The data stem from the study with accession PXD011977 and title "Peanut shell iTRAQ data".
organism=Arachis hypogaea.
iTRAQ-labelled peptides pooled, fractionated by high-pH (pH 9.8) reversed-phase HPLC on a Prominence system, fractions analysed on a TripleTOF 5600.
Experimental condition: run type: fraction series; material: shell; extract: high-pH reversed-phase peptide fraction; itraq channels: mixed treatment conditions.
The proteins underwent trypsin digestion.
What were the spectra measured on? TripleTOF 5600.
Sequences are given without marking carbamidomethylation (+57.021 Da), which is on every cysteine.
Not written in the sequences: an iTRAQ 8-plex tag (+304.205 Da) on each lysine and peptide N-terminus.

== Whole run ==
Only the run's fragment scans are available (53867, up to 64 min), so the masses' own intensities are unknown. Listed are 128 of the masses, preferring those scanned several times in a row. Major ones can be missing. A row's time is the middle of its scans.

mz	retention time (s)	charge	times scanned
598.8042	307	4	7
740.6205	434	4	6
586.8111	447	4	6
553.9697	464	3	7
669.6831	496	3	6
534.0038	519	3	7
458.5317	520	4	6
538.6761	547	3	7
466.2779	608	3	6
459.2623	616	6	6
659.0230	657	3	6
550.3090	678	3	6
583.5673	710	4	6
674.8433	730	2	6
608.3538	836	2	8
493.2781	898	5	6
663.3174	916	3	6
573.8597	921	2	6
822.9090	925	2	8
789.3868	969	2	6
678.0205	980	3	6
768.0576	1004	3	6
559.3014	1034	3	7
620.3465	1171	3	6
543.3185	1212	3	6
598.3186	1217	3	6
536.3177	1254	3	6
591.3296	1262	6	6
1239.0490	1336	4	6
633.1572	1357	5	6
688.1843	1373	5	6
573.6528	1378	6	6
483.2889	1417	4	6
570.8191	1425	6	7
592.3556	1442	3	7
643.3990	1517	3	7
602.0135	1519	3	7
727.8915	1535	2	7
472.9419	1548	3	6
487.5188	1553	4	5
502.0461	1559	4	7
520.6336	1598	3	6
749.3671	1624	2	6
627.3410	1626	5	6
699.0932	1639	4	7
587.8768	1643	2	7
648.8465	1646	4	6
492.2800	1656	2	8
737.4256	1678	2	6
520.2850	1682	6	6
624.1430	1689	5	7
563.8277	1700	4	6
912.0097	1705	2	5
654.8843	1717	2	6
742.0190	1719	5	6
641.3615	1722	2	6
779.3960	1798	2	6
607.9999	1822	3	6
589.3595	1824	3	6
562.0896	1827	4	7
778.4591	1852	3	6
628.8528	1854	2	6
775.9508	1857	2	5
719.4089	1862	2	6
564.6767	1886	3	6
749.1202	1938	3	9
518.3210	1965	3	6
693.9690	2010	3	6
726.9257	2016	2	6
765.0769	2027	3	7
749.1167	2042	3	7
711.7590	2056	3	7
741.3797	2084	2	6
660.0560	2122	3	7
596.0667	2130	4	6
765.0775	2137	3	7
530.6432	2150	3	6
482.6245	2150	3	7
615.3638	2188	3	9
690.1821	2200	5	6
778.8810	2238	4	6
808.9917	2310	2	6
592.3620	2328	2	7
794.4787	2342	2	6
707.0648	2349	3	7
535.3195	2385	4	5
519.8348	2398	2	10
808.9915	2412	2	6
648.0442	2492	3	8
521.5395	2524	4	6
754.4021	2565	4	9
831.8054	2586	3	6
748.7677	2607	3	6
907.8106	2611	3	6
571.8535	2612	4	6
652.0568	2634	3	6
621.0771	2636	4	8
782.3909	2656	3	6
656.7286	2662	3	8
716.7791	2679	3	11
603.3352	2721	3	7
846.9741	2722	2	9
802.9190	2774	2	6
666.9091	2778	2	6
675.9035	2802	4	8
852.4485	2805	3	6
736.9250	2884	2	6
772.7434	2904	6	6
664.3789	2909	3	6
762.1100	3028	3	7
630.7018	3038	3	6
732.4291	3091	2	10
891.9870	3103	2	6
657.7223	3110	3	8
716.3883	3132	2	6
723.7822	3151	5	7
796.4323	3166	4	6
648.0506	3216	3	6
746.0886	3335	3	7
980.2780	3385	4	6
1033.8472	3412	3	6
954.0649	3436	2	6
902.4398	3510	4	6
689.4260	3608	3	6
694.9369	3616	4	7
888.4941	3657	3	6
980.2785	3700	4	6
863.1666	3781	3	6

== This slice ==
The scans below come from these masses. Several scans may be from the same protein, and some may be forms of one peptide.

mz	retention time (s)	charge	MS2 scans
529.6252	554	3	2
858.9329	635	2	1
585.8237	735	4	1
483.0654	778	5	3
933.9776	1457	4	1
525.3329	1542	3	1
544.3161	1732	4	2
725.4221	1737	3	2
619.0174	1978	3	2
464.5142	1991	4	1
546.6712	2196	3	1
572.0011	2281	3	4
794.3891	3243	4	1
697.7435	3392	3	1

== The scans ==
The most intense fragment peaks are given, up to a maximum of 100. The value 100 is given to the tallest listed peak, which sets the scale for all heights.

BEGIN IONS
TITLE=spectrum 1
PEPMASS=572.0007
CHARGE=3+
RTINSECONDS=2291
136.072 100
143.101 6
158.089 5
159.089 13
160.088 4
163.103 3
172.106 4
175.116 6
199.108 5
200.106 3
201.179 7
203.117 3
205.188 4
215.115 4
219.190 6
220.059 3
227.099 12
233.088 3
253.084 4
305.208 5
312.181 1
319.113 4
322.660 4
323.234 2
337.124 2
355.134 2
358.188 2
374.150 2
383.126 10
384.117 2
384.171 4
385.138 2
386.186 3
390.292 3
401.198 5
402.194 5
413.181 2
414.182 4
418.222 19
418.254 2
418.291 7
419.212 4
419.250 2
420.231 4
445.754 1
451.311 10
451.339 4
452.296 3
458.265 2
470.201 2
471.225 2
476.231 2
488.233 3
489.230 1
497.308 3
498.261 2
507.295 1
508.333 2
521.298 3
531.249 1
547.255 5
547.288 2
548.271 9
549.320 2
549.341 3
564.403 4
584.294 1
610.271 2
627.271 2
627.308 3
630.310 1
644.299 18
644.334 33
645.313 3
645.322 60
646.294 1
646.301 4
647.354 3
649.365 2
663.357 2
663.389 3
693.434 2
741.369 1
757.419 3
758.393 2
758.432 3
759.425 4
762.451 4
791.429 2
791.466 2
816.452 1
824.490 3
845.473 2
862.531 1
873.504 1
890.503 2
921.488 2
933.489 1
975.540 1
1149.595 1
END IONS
Possible identities:
* LMNQVMELK (prob. 90%)
Marked peaks: b1 at 418.29, y1 at 451.31, b2 at 549.34, y2 at 564.40, b3 at 663.39, y3 at 693.43, b4 at 791.43, y4 at 824.49, b5 at 890.50

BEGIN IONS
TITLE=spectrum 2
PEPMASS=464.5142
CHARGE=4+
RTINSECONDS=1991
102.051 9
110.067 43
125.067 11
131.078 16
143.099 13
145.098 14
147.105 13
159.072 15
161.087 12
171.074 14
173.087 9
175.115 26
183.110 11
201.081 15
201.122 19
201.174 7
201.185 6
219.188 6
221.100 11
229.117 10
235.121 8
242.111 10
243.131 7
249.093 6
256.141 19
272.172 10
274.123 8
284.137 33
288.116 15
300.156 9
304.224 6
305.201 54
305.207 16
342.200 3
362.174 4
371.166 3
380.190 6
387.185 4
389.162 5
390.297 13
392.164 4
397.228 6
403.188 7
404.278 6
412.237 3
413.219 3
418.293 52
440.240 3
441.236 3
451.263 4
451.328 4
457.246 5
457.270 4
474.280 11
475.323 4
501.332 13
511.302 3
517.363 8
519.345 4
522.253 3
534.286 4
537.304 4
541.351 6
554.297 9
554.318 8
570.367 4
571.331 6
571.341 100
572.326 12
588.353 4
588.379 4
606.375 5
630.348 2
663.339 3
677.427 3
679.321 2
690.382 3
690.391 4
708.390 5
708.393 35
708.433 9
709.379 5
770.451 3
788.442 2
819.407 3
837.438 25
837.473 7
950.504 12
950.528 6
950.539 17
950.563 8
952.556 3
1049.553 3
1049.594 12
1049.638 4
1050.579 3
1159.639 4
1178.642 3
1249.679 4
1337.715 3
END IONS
Possible identities:
* ITSAEVLEHPWIR (prob. 99%)
Marked peaks: y1 at 175.12, AEV internal at 300.16, EVL internal at 342.20, LEH internal at 380.19, SAEV internal at 387.19, a1 at 390.30, b1 at 418.29, y3 at 474.28, b2-H2O at 501.33, b2 at 519.35, HPWI internal at 534.29, y4-NH3 at 554.32, y4 at 571.33, b3 at 606.38, y5 at 708.39, b5-H2O at 788.44, y6 at 837.44, y7 at 950.53, y8 at 1049.59, y9 at 1178.64, y10 at 1249.68

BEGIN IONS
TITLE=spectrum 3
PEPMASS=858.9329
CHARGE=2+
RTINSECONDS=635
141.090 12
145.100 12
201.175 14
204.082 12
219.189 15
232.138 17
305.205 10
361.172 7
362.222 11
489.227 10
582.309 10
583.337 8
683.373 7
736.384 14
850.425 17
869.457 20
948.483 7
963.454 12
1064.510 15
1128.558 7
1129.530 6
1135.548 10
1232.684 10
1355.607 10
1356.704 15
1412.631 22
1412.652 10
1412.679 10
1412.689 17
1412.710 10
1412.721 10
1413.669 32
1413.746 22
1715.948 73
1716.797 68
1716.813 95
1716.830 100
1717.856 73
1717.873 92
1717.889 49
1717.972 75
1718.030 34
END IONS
Possible identities:
* GGYATNPYVEEGR (prob. 90%)
Marked peaks: y2 at 232.14, b3 at 582.31, b5-H2O at 736.38, precursor-NH3++ at 850.43, b7-NH3 at 948.48, y8 at 963.45, y9 at 1064.51, b8 at 1128.56, y10 at 1135.55, y12 at 1355.61

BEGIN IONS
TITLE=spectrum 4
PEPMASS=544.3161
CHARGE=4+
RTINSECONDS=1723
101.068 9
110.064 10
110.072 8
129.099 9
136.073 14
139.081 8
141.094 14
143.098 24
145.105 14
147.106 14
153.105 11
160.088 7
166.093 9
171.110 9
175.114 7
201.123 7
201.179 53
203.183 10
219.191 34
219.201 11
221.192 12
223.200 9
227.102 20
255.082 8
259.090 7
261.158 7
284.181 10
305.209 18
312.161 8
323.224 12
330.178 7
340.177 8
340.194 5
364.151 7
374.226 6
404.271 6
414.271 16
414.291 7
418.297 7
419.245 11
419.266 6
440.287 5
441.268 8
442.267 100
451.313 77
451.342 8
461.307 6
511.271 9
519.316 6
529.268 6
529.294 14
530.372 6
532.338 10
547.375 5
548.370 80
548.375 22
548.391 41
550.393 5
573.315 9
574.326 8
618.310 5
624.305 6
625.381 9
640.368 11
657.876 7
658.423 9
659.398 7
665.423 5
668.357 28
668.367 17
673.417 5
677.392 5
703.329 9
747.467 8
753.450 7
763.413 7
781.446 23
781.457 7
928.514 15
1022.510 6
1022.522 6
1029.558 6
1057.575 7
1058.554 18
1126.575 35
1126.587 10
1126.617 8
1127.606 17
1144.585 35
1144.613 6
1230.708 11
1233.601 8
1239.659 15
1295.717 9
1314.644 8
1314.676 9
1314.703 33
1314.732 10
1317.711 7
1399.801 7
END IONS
Possible identities:
* HPELFESLGIAQPK (prob. 99%)
Marked peaks: H immonium at 110.07, b2-H2O++ at 261.16, FES internal at 364.15, a1 at 414.27, b1 at 442.27, y1 at 451.31, b6++ at 529.29, y2 at 548.37, a3 at 640.37, y3-NH3 at 659.40, b3 at 668.37, PELFES internal at 703.33, y4 at 747.47, a4 at 753.45, b4 at 781.45, b5 at 928.51, b6 at 1057.58, b7-H2O at 1126.59, b7 at 1144.59, b8-H2O at 1239.66, b9 at 1314.70

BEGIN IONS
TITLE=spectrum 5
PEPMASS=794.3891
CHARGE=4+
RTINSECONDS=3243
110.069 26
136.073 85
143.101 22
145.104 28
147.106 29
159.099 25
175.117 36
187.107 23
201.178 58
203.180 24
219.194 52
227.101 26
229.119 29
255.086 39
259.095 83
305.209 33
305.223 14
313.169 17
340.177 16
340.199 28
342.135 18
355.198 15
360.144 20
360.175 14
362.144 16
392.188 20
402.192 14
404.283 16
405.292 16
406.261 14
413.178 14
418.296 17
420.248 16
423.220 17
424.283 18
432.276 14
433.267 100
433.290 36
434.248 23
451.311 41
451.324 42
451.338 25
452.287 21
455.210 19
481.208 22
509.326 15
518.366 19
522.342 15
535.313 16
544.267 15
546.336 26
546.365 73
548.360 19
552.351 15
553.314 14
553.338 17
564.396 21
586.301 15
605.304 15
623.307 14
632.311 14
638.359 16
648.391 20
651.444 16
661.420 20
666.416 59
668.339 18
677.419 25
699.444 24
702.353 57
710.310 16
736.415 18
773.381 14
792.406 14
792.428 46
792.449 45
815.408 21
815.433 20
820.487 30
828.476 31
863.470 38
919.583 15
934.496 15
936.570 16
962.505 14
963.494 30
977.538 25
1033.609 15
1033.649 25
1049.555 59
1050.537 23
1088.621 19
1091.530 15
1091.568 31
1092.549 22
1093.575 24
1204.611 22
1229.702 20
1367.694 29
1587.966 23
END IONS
Possible identities:
* QLMDAADVDGN(deam)GSIDYIEFISATMHR (prob. 50%)
* QLMDAADVDGNGSIDYIEFISATMHR with an M+1 precursor (prob. 40%)
Marked peaks (best match): H immonium at 110.07, y1 at 175.12, b1 at 433.27, a2 at 518.37, y4 at 544.27, b2 at 546.37, b4 at 792.43, y7 at 815.41, b5 at 863.47, b6 at 934.50, y8 at 962.51, y9 at 1091.53, y10 at 1204.61, y11 at 1367.69

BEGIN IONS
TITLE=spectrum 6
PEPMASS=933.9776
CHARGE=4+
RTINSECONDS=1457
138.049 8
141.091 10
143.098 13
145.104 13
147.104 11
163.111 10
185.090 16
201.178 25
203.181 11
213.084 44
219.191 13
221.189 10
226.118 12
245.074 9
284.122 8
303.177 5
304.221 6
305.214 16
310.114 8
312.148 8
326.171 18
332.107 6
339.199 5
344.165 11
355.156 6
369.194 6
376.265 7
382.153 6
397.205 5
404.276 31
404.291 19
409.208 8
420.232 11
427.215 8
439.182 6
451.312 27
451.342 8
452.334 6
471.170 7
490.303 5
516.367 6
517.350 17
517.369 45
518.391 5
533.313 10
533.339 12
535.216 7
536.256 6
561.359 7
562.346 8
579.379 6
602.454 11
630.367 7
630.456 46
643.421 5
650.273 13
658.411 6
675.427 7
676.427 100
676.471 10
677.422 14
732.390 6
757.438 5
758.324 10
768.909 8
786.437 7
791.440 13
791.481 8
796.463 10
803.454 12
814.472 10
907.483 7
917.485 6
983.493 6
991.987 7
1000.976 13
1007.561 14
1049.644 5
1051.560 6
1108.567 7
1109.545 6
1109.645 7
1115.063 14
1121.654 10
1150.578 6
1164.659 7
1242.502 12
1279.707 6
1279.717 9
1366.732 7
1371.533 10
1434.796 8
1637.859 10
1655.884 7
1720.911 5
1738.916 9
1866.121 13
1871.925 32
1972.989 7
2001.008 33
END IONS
Possible identities:
* VLIPQGHDN(deam)SSTTTDEVEAPDITSEDPQK (prob. 95%)
Marked peaks: cleaved tag at 305.21, GHD internal at 310.11, PDI internal at 326.17, b1 at 404.28, y1 at 451.31, b2 at 517.37, y2-NH3 at 562.35, y2 at 579.38, a3 at 602.45, b3 at 630.46, y3 at 676.43, b12-H2O++ at 768.91, b16-H2O++ at 991.99, b16++ at 1000.98, b7 at 1049.64, y7 at 1108.57, b18++ at 1115.06, b19++ at 1150.58, b8 at 1164.66, b9 at 1279.71, b10 at 1366.73, b13-H2O at 1637.86, b13 at 1655.88, b14-H2O at 1738.92, b15 at 1871.93, a16 at 1972.99, b16 at 2001.01

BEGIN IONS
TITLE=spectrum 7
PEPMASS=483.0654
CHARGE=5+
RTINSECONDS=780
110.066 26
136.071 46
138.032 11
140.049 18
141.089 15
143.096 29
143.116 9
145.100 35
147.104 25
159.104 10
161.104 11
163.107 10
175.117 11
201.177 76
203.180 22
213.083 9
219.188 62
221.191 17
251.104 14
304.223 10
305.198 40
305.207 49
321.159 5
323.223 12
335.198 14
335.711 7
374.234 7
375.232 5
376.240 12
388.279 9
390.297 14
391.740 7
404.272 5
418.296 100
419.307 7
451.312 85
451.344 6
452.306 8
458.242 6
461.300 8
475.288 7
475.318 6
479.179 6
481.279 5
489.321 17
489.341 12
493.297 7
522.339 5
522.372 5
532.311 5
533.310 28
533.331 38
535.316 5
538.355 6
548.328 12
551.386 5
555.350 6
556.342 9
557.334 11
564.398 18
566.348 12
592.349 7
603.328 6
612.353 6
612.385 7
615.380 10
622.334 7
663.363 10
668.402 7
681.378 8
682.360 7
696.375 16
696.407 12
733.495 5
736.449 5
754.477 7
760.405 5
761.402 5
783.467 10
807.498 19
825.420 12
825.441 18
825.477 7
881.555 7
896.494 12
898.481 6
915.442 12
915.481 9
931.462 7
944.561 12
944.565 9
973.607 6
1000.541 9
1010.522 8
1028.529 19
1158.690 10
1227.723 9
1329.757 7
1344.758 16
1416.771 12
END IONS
Possible identities:
* IDYEAVSTDKDDK (prob. 99%)
Marked peaks: a1 at 390.30, b1 at 418.30, y1 at 451.31, DYEA internal at 479.18, b2 at 533.33, y2-H2O at 548.33, y4++ at 557.33, y2 at 566.35, y3-H2O at 663.36, a3 at 668.40, y3 at 681.38, b3 at 696.38, b4 at 825.42, y6 at 1329.76, y7 at 1416.77

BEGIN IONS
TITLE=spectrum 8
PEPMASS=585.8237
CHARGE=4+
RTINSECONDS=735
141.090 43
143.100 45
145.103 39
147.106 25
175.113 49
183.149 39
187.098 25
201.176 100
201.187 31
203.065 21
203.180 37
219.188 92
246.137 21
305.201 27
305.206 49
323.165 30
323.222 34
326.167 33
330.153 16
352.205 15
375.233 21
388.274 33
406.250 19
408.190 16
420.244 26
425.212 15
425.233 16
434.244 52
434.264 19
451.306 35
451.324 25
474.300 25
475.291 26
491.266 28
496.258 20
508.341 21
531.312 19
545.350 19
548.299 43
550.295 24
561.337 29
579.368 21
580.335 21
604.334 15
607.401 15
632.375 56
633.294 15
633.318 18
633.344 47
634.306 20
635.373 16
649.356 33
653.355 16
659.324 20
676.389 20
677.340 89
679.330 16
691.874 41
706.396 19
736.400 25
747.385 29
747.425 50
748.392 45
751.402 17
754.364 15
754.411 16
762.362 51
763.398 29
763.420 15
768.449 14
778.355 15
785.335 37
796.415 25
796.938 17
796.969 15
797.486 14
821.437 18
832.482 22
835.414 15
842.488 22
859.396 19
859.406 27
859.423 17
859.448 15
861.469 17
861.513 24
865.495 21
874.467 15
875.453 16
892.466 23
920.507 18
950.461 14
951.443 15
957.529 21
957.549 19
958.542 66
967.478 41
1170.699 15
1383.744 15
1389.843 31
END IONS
Possible identities:
* EGGEASDKPIDSAVLSR with an M+1 precursor (prob. 99%)
Marked peaks: y3 at 375.23, y4 at 474.30, y12+++ at 531.31, y5 at 545.35, b3 at 548.30, y6 at 632.38, b4-H2O at 659.32, b4 at 677.34, b8++ at 691.87, b5 at 748.39, b10++ at 796.94, b6 at 835.41, y8-H2O at 842.49, y9 at 957.53, y10 at 1389.84

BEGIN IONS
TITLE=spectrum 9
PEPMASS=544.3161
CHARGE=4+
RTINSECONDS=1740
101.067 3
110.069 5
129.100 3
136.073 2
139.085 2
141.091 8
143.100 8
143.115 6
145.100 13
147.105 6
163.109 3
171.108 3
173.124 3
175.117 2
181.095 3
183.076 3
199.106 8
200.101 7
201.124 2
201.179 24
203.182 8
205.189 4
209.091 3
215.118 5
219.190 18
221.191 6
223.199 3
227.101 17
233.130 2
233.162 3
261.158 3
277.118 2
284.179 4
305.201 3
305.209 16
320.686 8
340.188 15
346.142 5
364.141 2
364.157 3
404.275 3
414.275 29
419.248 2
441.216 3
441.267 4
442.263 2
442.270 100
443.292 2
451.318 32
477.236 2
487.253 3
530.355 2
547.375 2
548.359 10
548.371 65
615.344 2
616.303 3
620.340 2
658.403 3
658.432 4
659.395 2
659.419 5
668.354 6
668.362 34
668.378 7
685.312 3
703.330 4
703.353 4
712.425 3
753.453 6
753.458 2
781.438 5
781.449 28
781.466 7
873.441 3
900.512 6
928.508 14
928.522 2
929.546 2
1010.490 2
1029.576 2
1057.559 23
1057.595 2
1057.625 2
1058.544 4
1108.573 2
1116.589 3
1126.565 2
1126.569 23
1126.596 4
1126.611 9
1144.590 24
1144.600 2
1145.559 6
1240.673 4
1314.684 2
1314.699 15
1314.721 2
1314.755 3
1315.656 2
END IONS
The same precursor as scan 4 and at about the same time. Recurring here: that scan's b3, b4, b5, b6, b7, b9, y1 and y2.
Possible identities:
* HPELFESLGIAQPK (prob. 99%)
Marked peaks: PE-CO internal at 199.11, AQ internal at 200.10, SL internal at 201.12, PE-H2O internal at 209.09, PE internal at 227.10, b2-H2O++ at 261.16, FE internal at 277.12, PEL internal at 340.19, a1 at 414.28, b1 at 442.27, y1 at 451.32, LFES internal at 477.24, PELF internal at 487.25, y2-H2O at 530.36, y2 at 548.37, b8-H2O++ at 620.34, y3-NH3 at 659.40, b3 at 668.36, PELFES internal at 703.33, a4 at 753.45, b4 at 781.45, b5 at 928.52, b6 at 1057.56, a7 at 1116.59, b7 at 1144.59, b9 at 1314.70

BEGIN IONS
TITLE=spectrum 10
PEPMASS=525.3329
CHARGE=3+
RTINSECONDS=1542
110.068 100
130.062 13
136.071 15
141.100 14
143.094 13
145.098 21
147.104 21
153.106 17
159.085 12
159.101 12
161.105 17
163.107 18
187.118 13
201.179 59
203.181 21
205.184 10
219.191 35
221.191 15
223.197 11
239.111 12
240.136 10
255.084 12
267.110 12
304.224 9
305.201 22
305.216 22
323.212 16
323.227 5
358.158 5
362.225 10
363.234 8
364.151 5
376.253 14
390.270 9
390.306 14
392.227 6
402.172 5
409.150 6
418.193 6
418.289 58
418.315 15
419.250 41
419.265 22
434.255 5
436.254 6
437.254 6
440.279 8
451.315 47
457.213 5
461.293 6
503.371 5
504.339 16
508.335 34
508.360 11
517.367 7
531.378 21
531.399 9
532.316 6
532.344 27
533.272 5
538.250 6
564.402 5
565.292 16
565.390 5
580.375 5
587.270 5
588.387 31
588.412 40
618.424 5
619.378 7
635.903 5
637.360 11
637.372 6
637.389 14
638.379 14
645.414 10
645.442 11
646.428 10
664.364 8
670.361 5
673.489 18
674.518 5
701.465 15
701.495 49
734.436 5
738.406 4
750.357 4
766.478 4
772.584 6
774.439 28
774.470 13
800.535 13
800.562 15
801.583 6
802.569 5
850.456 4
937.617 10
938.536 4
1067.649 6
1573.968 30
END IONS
Possible identities:
* LLGLVHEGK (prob. 99%)
Marked peaks: a1 at 390.31, b1 at 418.29, y5++ at 437.25, y1 at 451.32, y2 at 508.34, b2 at 531.38, b3 at 588.41, y3-H2O at 619.38, y3 at 637.39, a4 at 673.49, b4 at 701.50, y4 at 774.44, b5 at 800.56, b6 at 937.62

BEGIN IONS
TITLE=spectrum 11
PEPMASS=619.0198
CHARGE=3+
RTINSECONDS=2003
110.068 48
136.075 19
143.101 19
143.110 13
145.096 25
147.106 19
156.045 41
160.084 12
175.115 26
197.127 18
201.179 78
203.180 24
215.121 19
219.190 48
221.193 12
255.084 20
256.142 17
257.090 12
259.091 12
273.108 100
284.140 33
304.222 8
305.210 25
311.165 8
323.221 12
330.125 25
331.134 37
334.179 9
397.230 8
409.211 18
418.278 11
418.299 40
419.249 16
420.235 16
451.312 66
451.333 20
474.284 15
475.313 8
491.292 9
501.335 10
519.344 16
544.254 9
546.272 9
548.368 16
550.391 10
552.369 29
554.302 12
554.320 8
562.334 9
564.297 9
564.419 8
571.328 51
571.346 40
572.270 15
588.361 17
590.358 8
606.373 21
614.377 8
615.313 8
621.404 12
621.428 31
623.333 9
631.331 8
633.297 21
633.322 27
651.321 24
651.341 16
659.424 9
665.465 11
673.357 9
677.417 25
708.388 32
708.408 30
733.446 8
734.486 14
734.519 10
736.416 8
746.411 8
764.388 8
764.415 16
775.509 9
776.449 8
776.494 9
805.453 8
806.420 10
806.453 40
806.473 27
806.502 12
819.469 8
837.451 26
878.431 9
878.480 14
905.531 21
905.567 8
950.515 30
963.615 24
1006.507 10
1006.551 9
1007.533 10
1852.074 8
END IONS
The same neutral mass as scan 2, at another charge and at about the same time. The peaks in common include that scan's b1, b2, b3, y3, y4, y5, y6 and y7.
Possible identities:
* ITSAEVLEHPWIR (prob. 99%)
Marked peaks: cleaved tag at 305.21, b1 at 418.30, y3 at 474.28, b2-H2O at 501.34, b2 at 519.34, y4-NH3 at 554.30, y4 at 571.33, b3-H2O at 588.36, b3 at 606.37, b4 at 677.42, y5 at 708.39, b5 at 806.45, y6 at 837.45, b6 at 905.53, y7 at 950.52

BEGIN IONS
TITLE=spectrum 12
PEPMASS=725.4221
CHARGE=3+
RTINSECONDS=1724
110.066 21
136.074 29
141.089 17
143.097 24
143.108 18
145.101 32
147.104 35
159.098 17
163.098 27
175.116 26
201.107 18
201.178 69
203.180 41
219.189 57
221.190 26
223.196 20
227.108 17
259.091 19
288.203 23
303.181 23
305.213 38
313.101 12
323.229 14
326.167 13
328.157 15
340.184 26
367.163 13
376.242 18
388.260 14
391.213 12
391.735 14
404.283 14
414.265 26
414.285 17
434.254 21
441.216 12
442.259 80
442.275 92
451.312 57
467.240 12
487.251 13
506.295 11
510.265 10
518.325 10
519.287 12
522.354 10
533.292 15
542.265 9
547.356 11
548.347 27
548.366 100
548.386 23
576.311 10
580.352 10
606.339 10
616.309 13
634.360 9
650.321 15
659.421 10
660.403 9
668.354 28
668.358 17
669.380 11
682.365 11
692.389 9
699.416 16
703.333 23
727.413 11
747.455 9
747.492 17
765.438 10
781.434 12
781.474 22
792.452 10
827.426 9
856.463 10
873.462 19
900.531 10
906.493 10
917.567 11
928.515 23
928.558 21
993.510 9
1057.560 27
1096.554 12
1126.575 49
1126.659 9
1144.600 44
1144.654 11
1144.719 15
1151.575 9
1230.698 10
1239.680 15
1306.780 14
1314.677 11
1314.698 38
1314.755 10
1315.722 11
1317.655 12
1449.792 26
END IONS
Same neutral mass as scan 4, at another charge and at about the same time. The peaks in common include scan 4's b4, b5, b6, b7, b9, y1, y2 and y4.
Possible identities:
* HPELFESLGIAQPK (prob. 99%)
Marked peaks: cleaved tag at 305.21, PEL internal at 340.18, a1 at 414.29, b1 at 442.28, y1 at 451.31, PELF internal at 487.25, y2 at 548.37, b3 at 668.36, y4 at 747.46, b4 at 781.43, y6-NH3 at 900.53, y6 at 917.57, b5 at 928.52, b6 at 1057.56, b7-H2O at 1126.58, b7 at 1144.60, b8-H2O at 1239.68, b9 at 1314.70

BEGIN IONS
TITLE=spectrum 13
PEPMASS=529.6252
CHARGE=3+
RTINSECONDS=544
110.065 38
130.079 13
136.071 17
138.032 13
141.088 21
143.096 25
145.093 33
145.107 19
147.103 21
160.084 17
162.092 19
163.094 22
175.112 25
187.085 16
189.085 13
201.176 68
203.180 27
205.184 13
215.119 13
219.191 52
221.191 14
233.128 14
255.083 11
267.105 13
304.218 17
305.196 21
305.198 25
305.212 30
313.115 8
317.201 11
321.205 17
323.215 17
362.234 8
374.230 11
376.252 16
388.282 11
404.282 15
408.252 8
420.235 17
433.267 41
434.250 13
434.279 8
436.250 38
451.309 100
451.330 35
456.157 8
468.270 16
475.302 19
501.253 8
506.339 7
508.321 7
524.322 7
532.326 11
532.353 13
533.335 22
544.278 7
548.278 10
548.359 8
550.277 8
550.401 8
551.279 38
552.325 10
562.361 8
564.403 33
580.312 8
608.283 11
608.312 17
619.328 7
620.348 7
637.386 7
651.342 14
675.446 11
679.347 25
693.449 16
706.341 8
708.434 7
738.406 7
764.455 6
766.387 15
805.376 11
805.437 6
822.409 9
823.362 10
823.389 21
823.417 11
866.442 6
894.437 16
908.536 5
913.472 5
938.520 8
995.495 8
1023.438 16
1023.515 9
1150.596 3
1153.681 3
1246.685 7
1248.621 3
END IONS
Possible identities:
* MN(deam)GASGAELK (prob. 99%)
Marked peaks: cleaved tag at 305.21, y4-NH3++ at 374.23, a1 at 408.25, b1 at 436.25, b2 at 551.28, y2 at 564.40, a3 at 580.31, b3 at 608.31, a4 at 651.34, y3-H2O at 675.45, b4 at 679.35, y3 at 693.45, b6-H2O at 805.38, b6 at 823.39, b7 at 894.44, y6 at 908.54

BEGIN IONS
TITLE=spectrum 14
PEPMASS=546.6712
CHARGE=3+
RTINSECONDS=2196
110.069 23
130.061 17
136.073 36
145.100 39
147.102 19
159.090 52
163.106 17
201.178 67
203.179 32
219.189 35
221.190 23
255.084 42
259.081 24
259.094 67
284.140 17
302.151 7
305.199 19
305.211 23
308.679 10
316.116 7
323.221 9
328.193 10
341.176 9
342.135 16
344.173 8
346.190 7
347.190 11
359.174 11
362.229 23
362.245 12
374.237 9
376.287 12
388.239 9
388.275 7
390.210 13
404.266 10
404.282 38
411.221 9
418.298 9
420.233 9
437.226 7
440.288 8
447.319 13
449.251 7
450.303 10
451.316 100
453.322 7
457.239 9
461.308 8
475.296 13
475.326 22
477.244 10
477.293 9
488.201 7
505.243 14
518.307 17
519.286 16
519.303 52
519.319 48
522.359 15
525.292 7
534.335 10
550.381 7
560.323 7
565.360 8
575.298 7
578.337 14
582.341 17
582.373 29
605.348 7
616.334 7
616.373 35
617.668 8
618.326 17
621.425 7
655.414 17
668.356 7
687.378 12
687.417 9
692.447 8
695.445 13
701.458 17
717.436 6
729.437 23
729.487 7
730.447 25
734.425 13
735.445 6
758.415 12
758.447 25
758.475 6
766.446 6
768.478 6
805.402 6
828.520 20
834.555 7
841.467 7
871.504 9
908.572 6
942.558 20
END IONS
Possible identities:
* VDPLVNLMK with an M+1 precursor (prob. 98%)
Marked peaks: cleaved tag at 305.21, a1 at 376.29, b1 at 404.28, y1 at 451.32, b2 at 519.30, y3 at 695.45, b4 at 729.44, b4 iso1 at 730.45, b5 at 828.52, y5 at 908.57, b6 at 942.56

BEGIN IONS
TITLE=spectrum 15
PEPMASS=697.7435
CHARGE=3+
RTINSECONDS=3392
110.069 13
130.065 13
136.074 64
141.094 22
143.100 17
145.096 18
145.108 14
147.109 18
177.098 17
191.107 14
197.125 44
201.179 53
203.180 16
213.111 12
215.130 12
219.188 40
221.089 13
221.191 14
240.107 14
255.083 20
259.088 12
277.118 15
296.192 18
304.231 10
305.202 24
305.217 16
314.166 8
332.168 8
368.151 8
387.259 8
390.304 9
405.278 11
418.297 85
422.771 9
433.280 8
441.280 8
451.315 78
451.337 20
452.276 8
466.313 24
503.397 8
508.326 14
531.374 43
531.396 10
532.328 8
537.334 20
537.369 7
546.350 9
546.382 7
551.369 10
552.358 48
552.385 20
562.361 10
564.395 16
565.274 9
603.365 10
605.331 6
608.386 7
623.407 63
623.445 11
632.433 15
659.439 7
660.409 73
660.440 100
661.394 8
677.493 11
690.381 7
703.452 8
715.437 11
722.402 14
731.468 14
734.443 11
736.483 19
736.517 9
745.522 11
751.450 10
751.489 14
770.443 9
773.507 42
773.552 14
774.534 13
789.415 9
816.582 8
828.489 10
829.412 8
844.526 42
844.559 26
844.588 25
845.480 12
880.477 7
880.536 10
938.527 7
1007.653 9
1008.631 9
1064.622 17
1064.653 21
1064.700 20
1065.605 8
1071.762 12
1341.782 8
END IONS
Possible identities:
* LIEIAYGFEQATK (prob. 99%)
Marked peaks: Y immonium at 136.07, EIA internal at 314.17, a1 at 390.30, b1 at 418.30, y1 at 451.32, b2 at 531.37, y2 at 552.36, y3 at 623.41, a3 at 632.43, b3 at 660.41, y4-NH3 at 734.44, y4 at 751.45, b4 at 773.51, b5 at 844.56, b7 at 1064.62

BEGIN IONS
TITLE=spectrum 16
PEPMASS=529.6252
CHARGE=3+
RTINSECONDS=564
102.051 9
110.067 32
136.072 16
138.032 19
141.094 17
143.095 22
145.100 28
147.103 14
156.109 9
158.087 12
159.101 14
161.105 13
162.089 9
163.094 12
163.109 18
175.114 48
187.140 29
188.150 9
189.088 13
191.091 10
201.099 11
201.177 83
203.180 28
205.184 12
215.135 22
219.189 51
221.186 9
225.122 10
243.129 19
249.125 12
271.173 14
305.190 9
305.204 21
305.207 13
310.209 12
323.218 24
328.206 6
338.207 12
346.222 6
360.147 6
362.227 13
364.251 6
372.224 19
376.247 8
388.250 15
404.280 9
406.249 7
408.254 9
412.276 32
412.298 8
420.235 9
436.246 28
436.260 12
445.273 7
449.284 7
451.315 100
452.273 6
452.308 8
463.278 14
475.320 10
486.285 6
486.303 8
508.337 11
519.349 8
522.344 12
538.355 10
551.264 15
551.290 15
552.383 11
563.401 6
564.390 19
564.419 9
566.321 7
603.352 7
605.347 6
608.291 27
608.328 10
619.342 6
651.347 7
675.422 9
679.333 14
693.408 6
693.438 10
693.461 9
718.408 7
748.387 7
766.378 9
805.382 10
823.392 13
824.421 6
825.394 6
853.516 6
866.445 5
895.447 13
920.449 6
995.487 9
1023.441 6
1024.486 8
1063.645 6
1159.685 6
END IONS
Same precursor as scan 13 and at about the same time. Shared peaks include that scan's b1, b2, b4, b6 and y3.
Possible identities:
* MN(deam)GASGAELK (prob. 95%)
Marked peaks: a1 at 408.25, b1 at 436.26, y1 at 451.32, b2 at 551.29, b3 at 608.29, y3-H2O at 675.42, b4 at 679.33, y3 at 693.44, b5 at 766.38, b6-H2O at 805.38, b6 at 823.39

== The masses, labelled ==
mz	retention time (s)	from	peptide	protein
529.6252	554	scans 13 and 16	MN(deam)GASGAELK	AAA+ ATPase domain-containing protein (A0A445DL53)
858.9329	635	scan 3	GGYATNPYVEEGR	Amidase domain-containing protein (A0A445E3H1)
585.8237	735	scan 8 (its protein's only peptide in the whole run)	EGGEASDKPIDSAVLSR with an M+1 precursor	non-specific serine/threonine protein kinase (A0A445DJR0) (rests on one peptide)
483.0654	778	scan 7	IDYEAVSTDKDDK	1,4-alpha-glucan-branching enzyme 1, chloroplastic/amyloplastic (A0A445CQC8)
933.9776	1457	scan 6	VLIPQGHDN(deam)SSTTTDEVEAPDITSEDPQK	1,4-alpha-glucan-branching enzyme 1, chloroplastic/amyloplastic (A0A445CQC8)
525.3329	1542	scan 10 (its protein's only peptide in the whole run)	LLGLVHEGK	Enoyl-[acyl-carrier-protein] reductase, mitochondrial (A0A445BVQ2) (rests on one peptide)
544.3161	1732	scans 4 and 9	HPELFESLGIAQPK	AAA+ ATPase domain-containing protein (A0A445DL53)
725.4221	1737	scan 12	HPELFESLGIAQPK	AAA+ ATPase domain-containing protein (A0A445DL53)
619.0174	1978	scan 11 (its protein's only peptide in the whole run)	ITSAEVLEHPWIR	non-specific serine/threonine protein kinase (A0A445DJR0) (rests on one peptide)
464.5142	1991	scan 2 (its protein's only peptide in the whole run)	ITSAEVLEHPWIR	non-specific serine/threonine protein kinase (A0A445DJR0) (rests on one peptide)
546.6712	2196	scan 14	VDPLVNLMK with an M+1 precursor	AAA+ ATPase domain-containing protein (A0A445DL53)
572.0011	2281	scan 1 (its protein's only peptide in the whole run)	LMNQVMELK	Uncharacterized protein (A0A445CKJ4) (rests on one peptide)
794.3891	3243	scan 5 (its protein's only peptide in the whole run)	QLMDAADVDGN(deam)GSIDYIEFISATMHR (uncertain)	non-specific serine/threonine protein kinase (A0A445DJR0) (rests on one peptide)
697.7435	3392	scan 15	LIEIAYGFEQATK	Amidase domain-containing protein (A0A445E3H1)

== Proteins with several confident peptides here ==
- Scans 2, 5, 8 and 11: 3 peptides of non-specific serine/threonine protein kinase (Ahy_A04g021220, A0A445DJR0). These scans cover residues 334-363 and 431-456 of its 535 residues.
- Scans 3 and 15: 2 peptides of Amidase domain-containing protein (Ahy_A03g016451, A0A445E3H1). These scans cover residues 176-188 and 494-506 of its 523 residues.
- Scans 4, 9, 12, 13, 14 and 16: 3 peptides of AAA+ ATPase domain-containing protein (Ahy_A04g021650, A0A445DL53). These scans cover residues 136-144, 176-189 and 357-366 of its 412 residues.
- Scans 6 and 7: 2 peptides of 1,4-alpha-glucan-branching enzyme 1, chloroplastic/amyloplastic (Ahy_A06g028110, A0A445CQC8). These scans cover residues 67-95 and 106-118 of its 896 residues.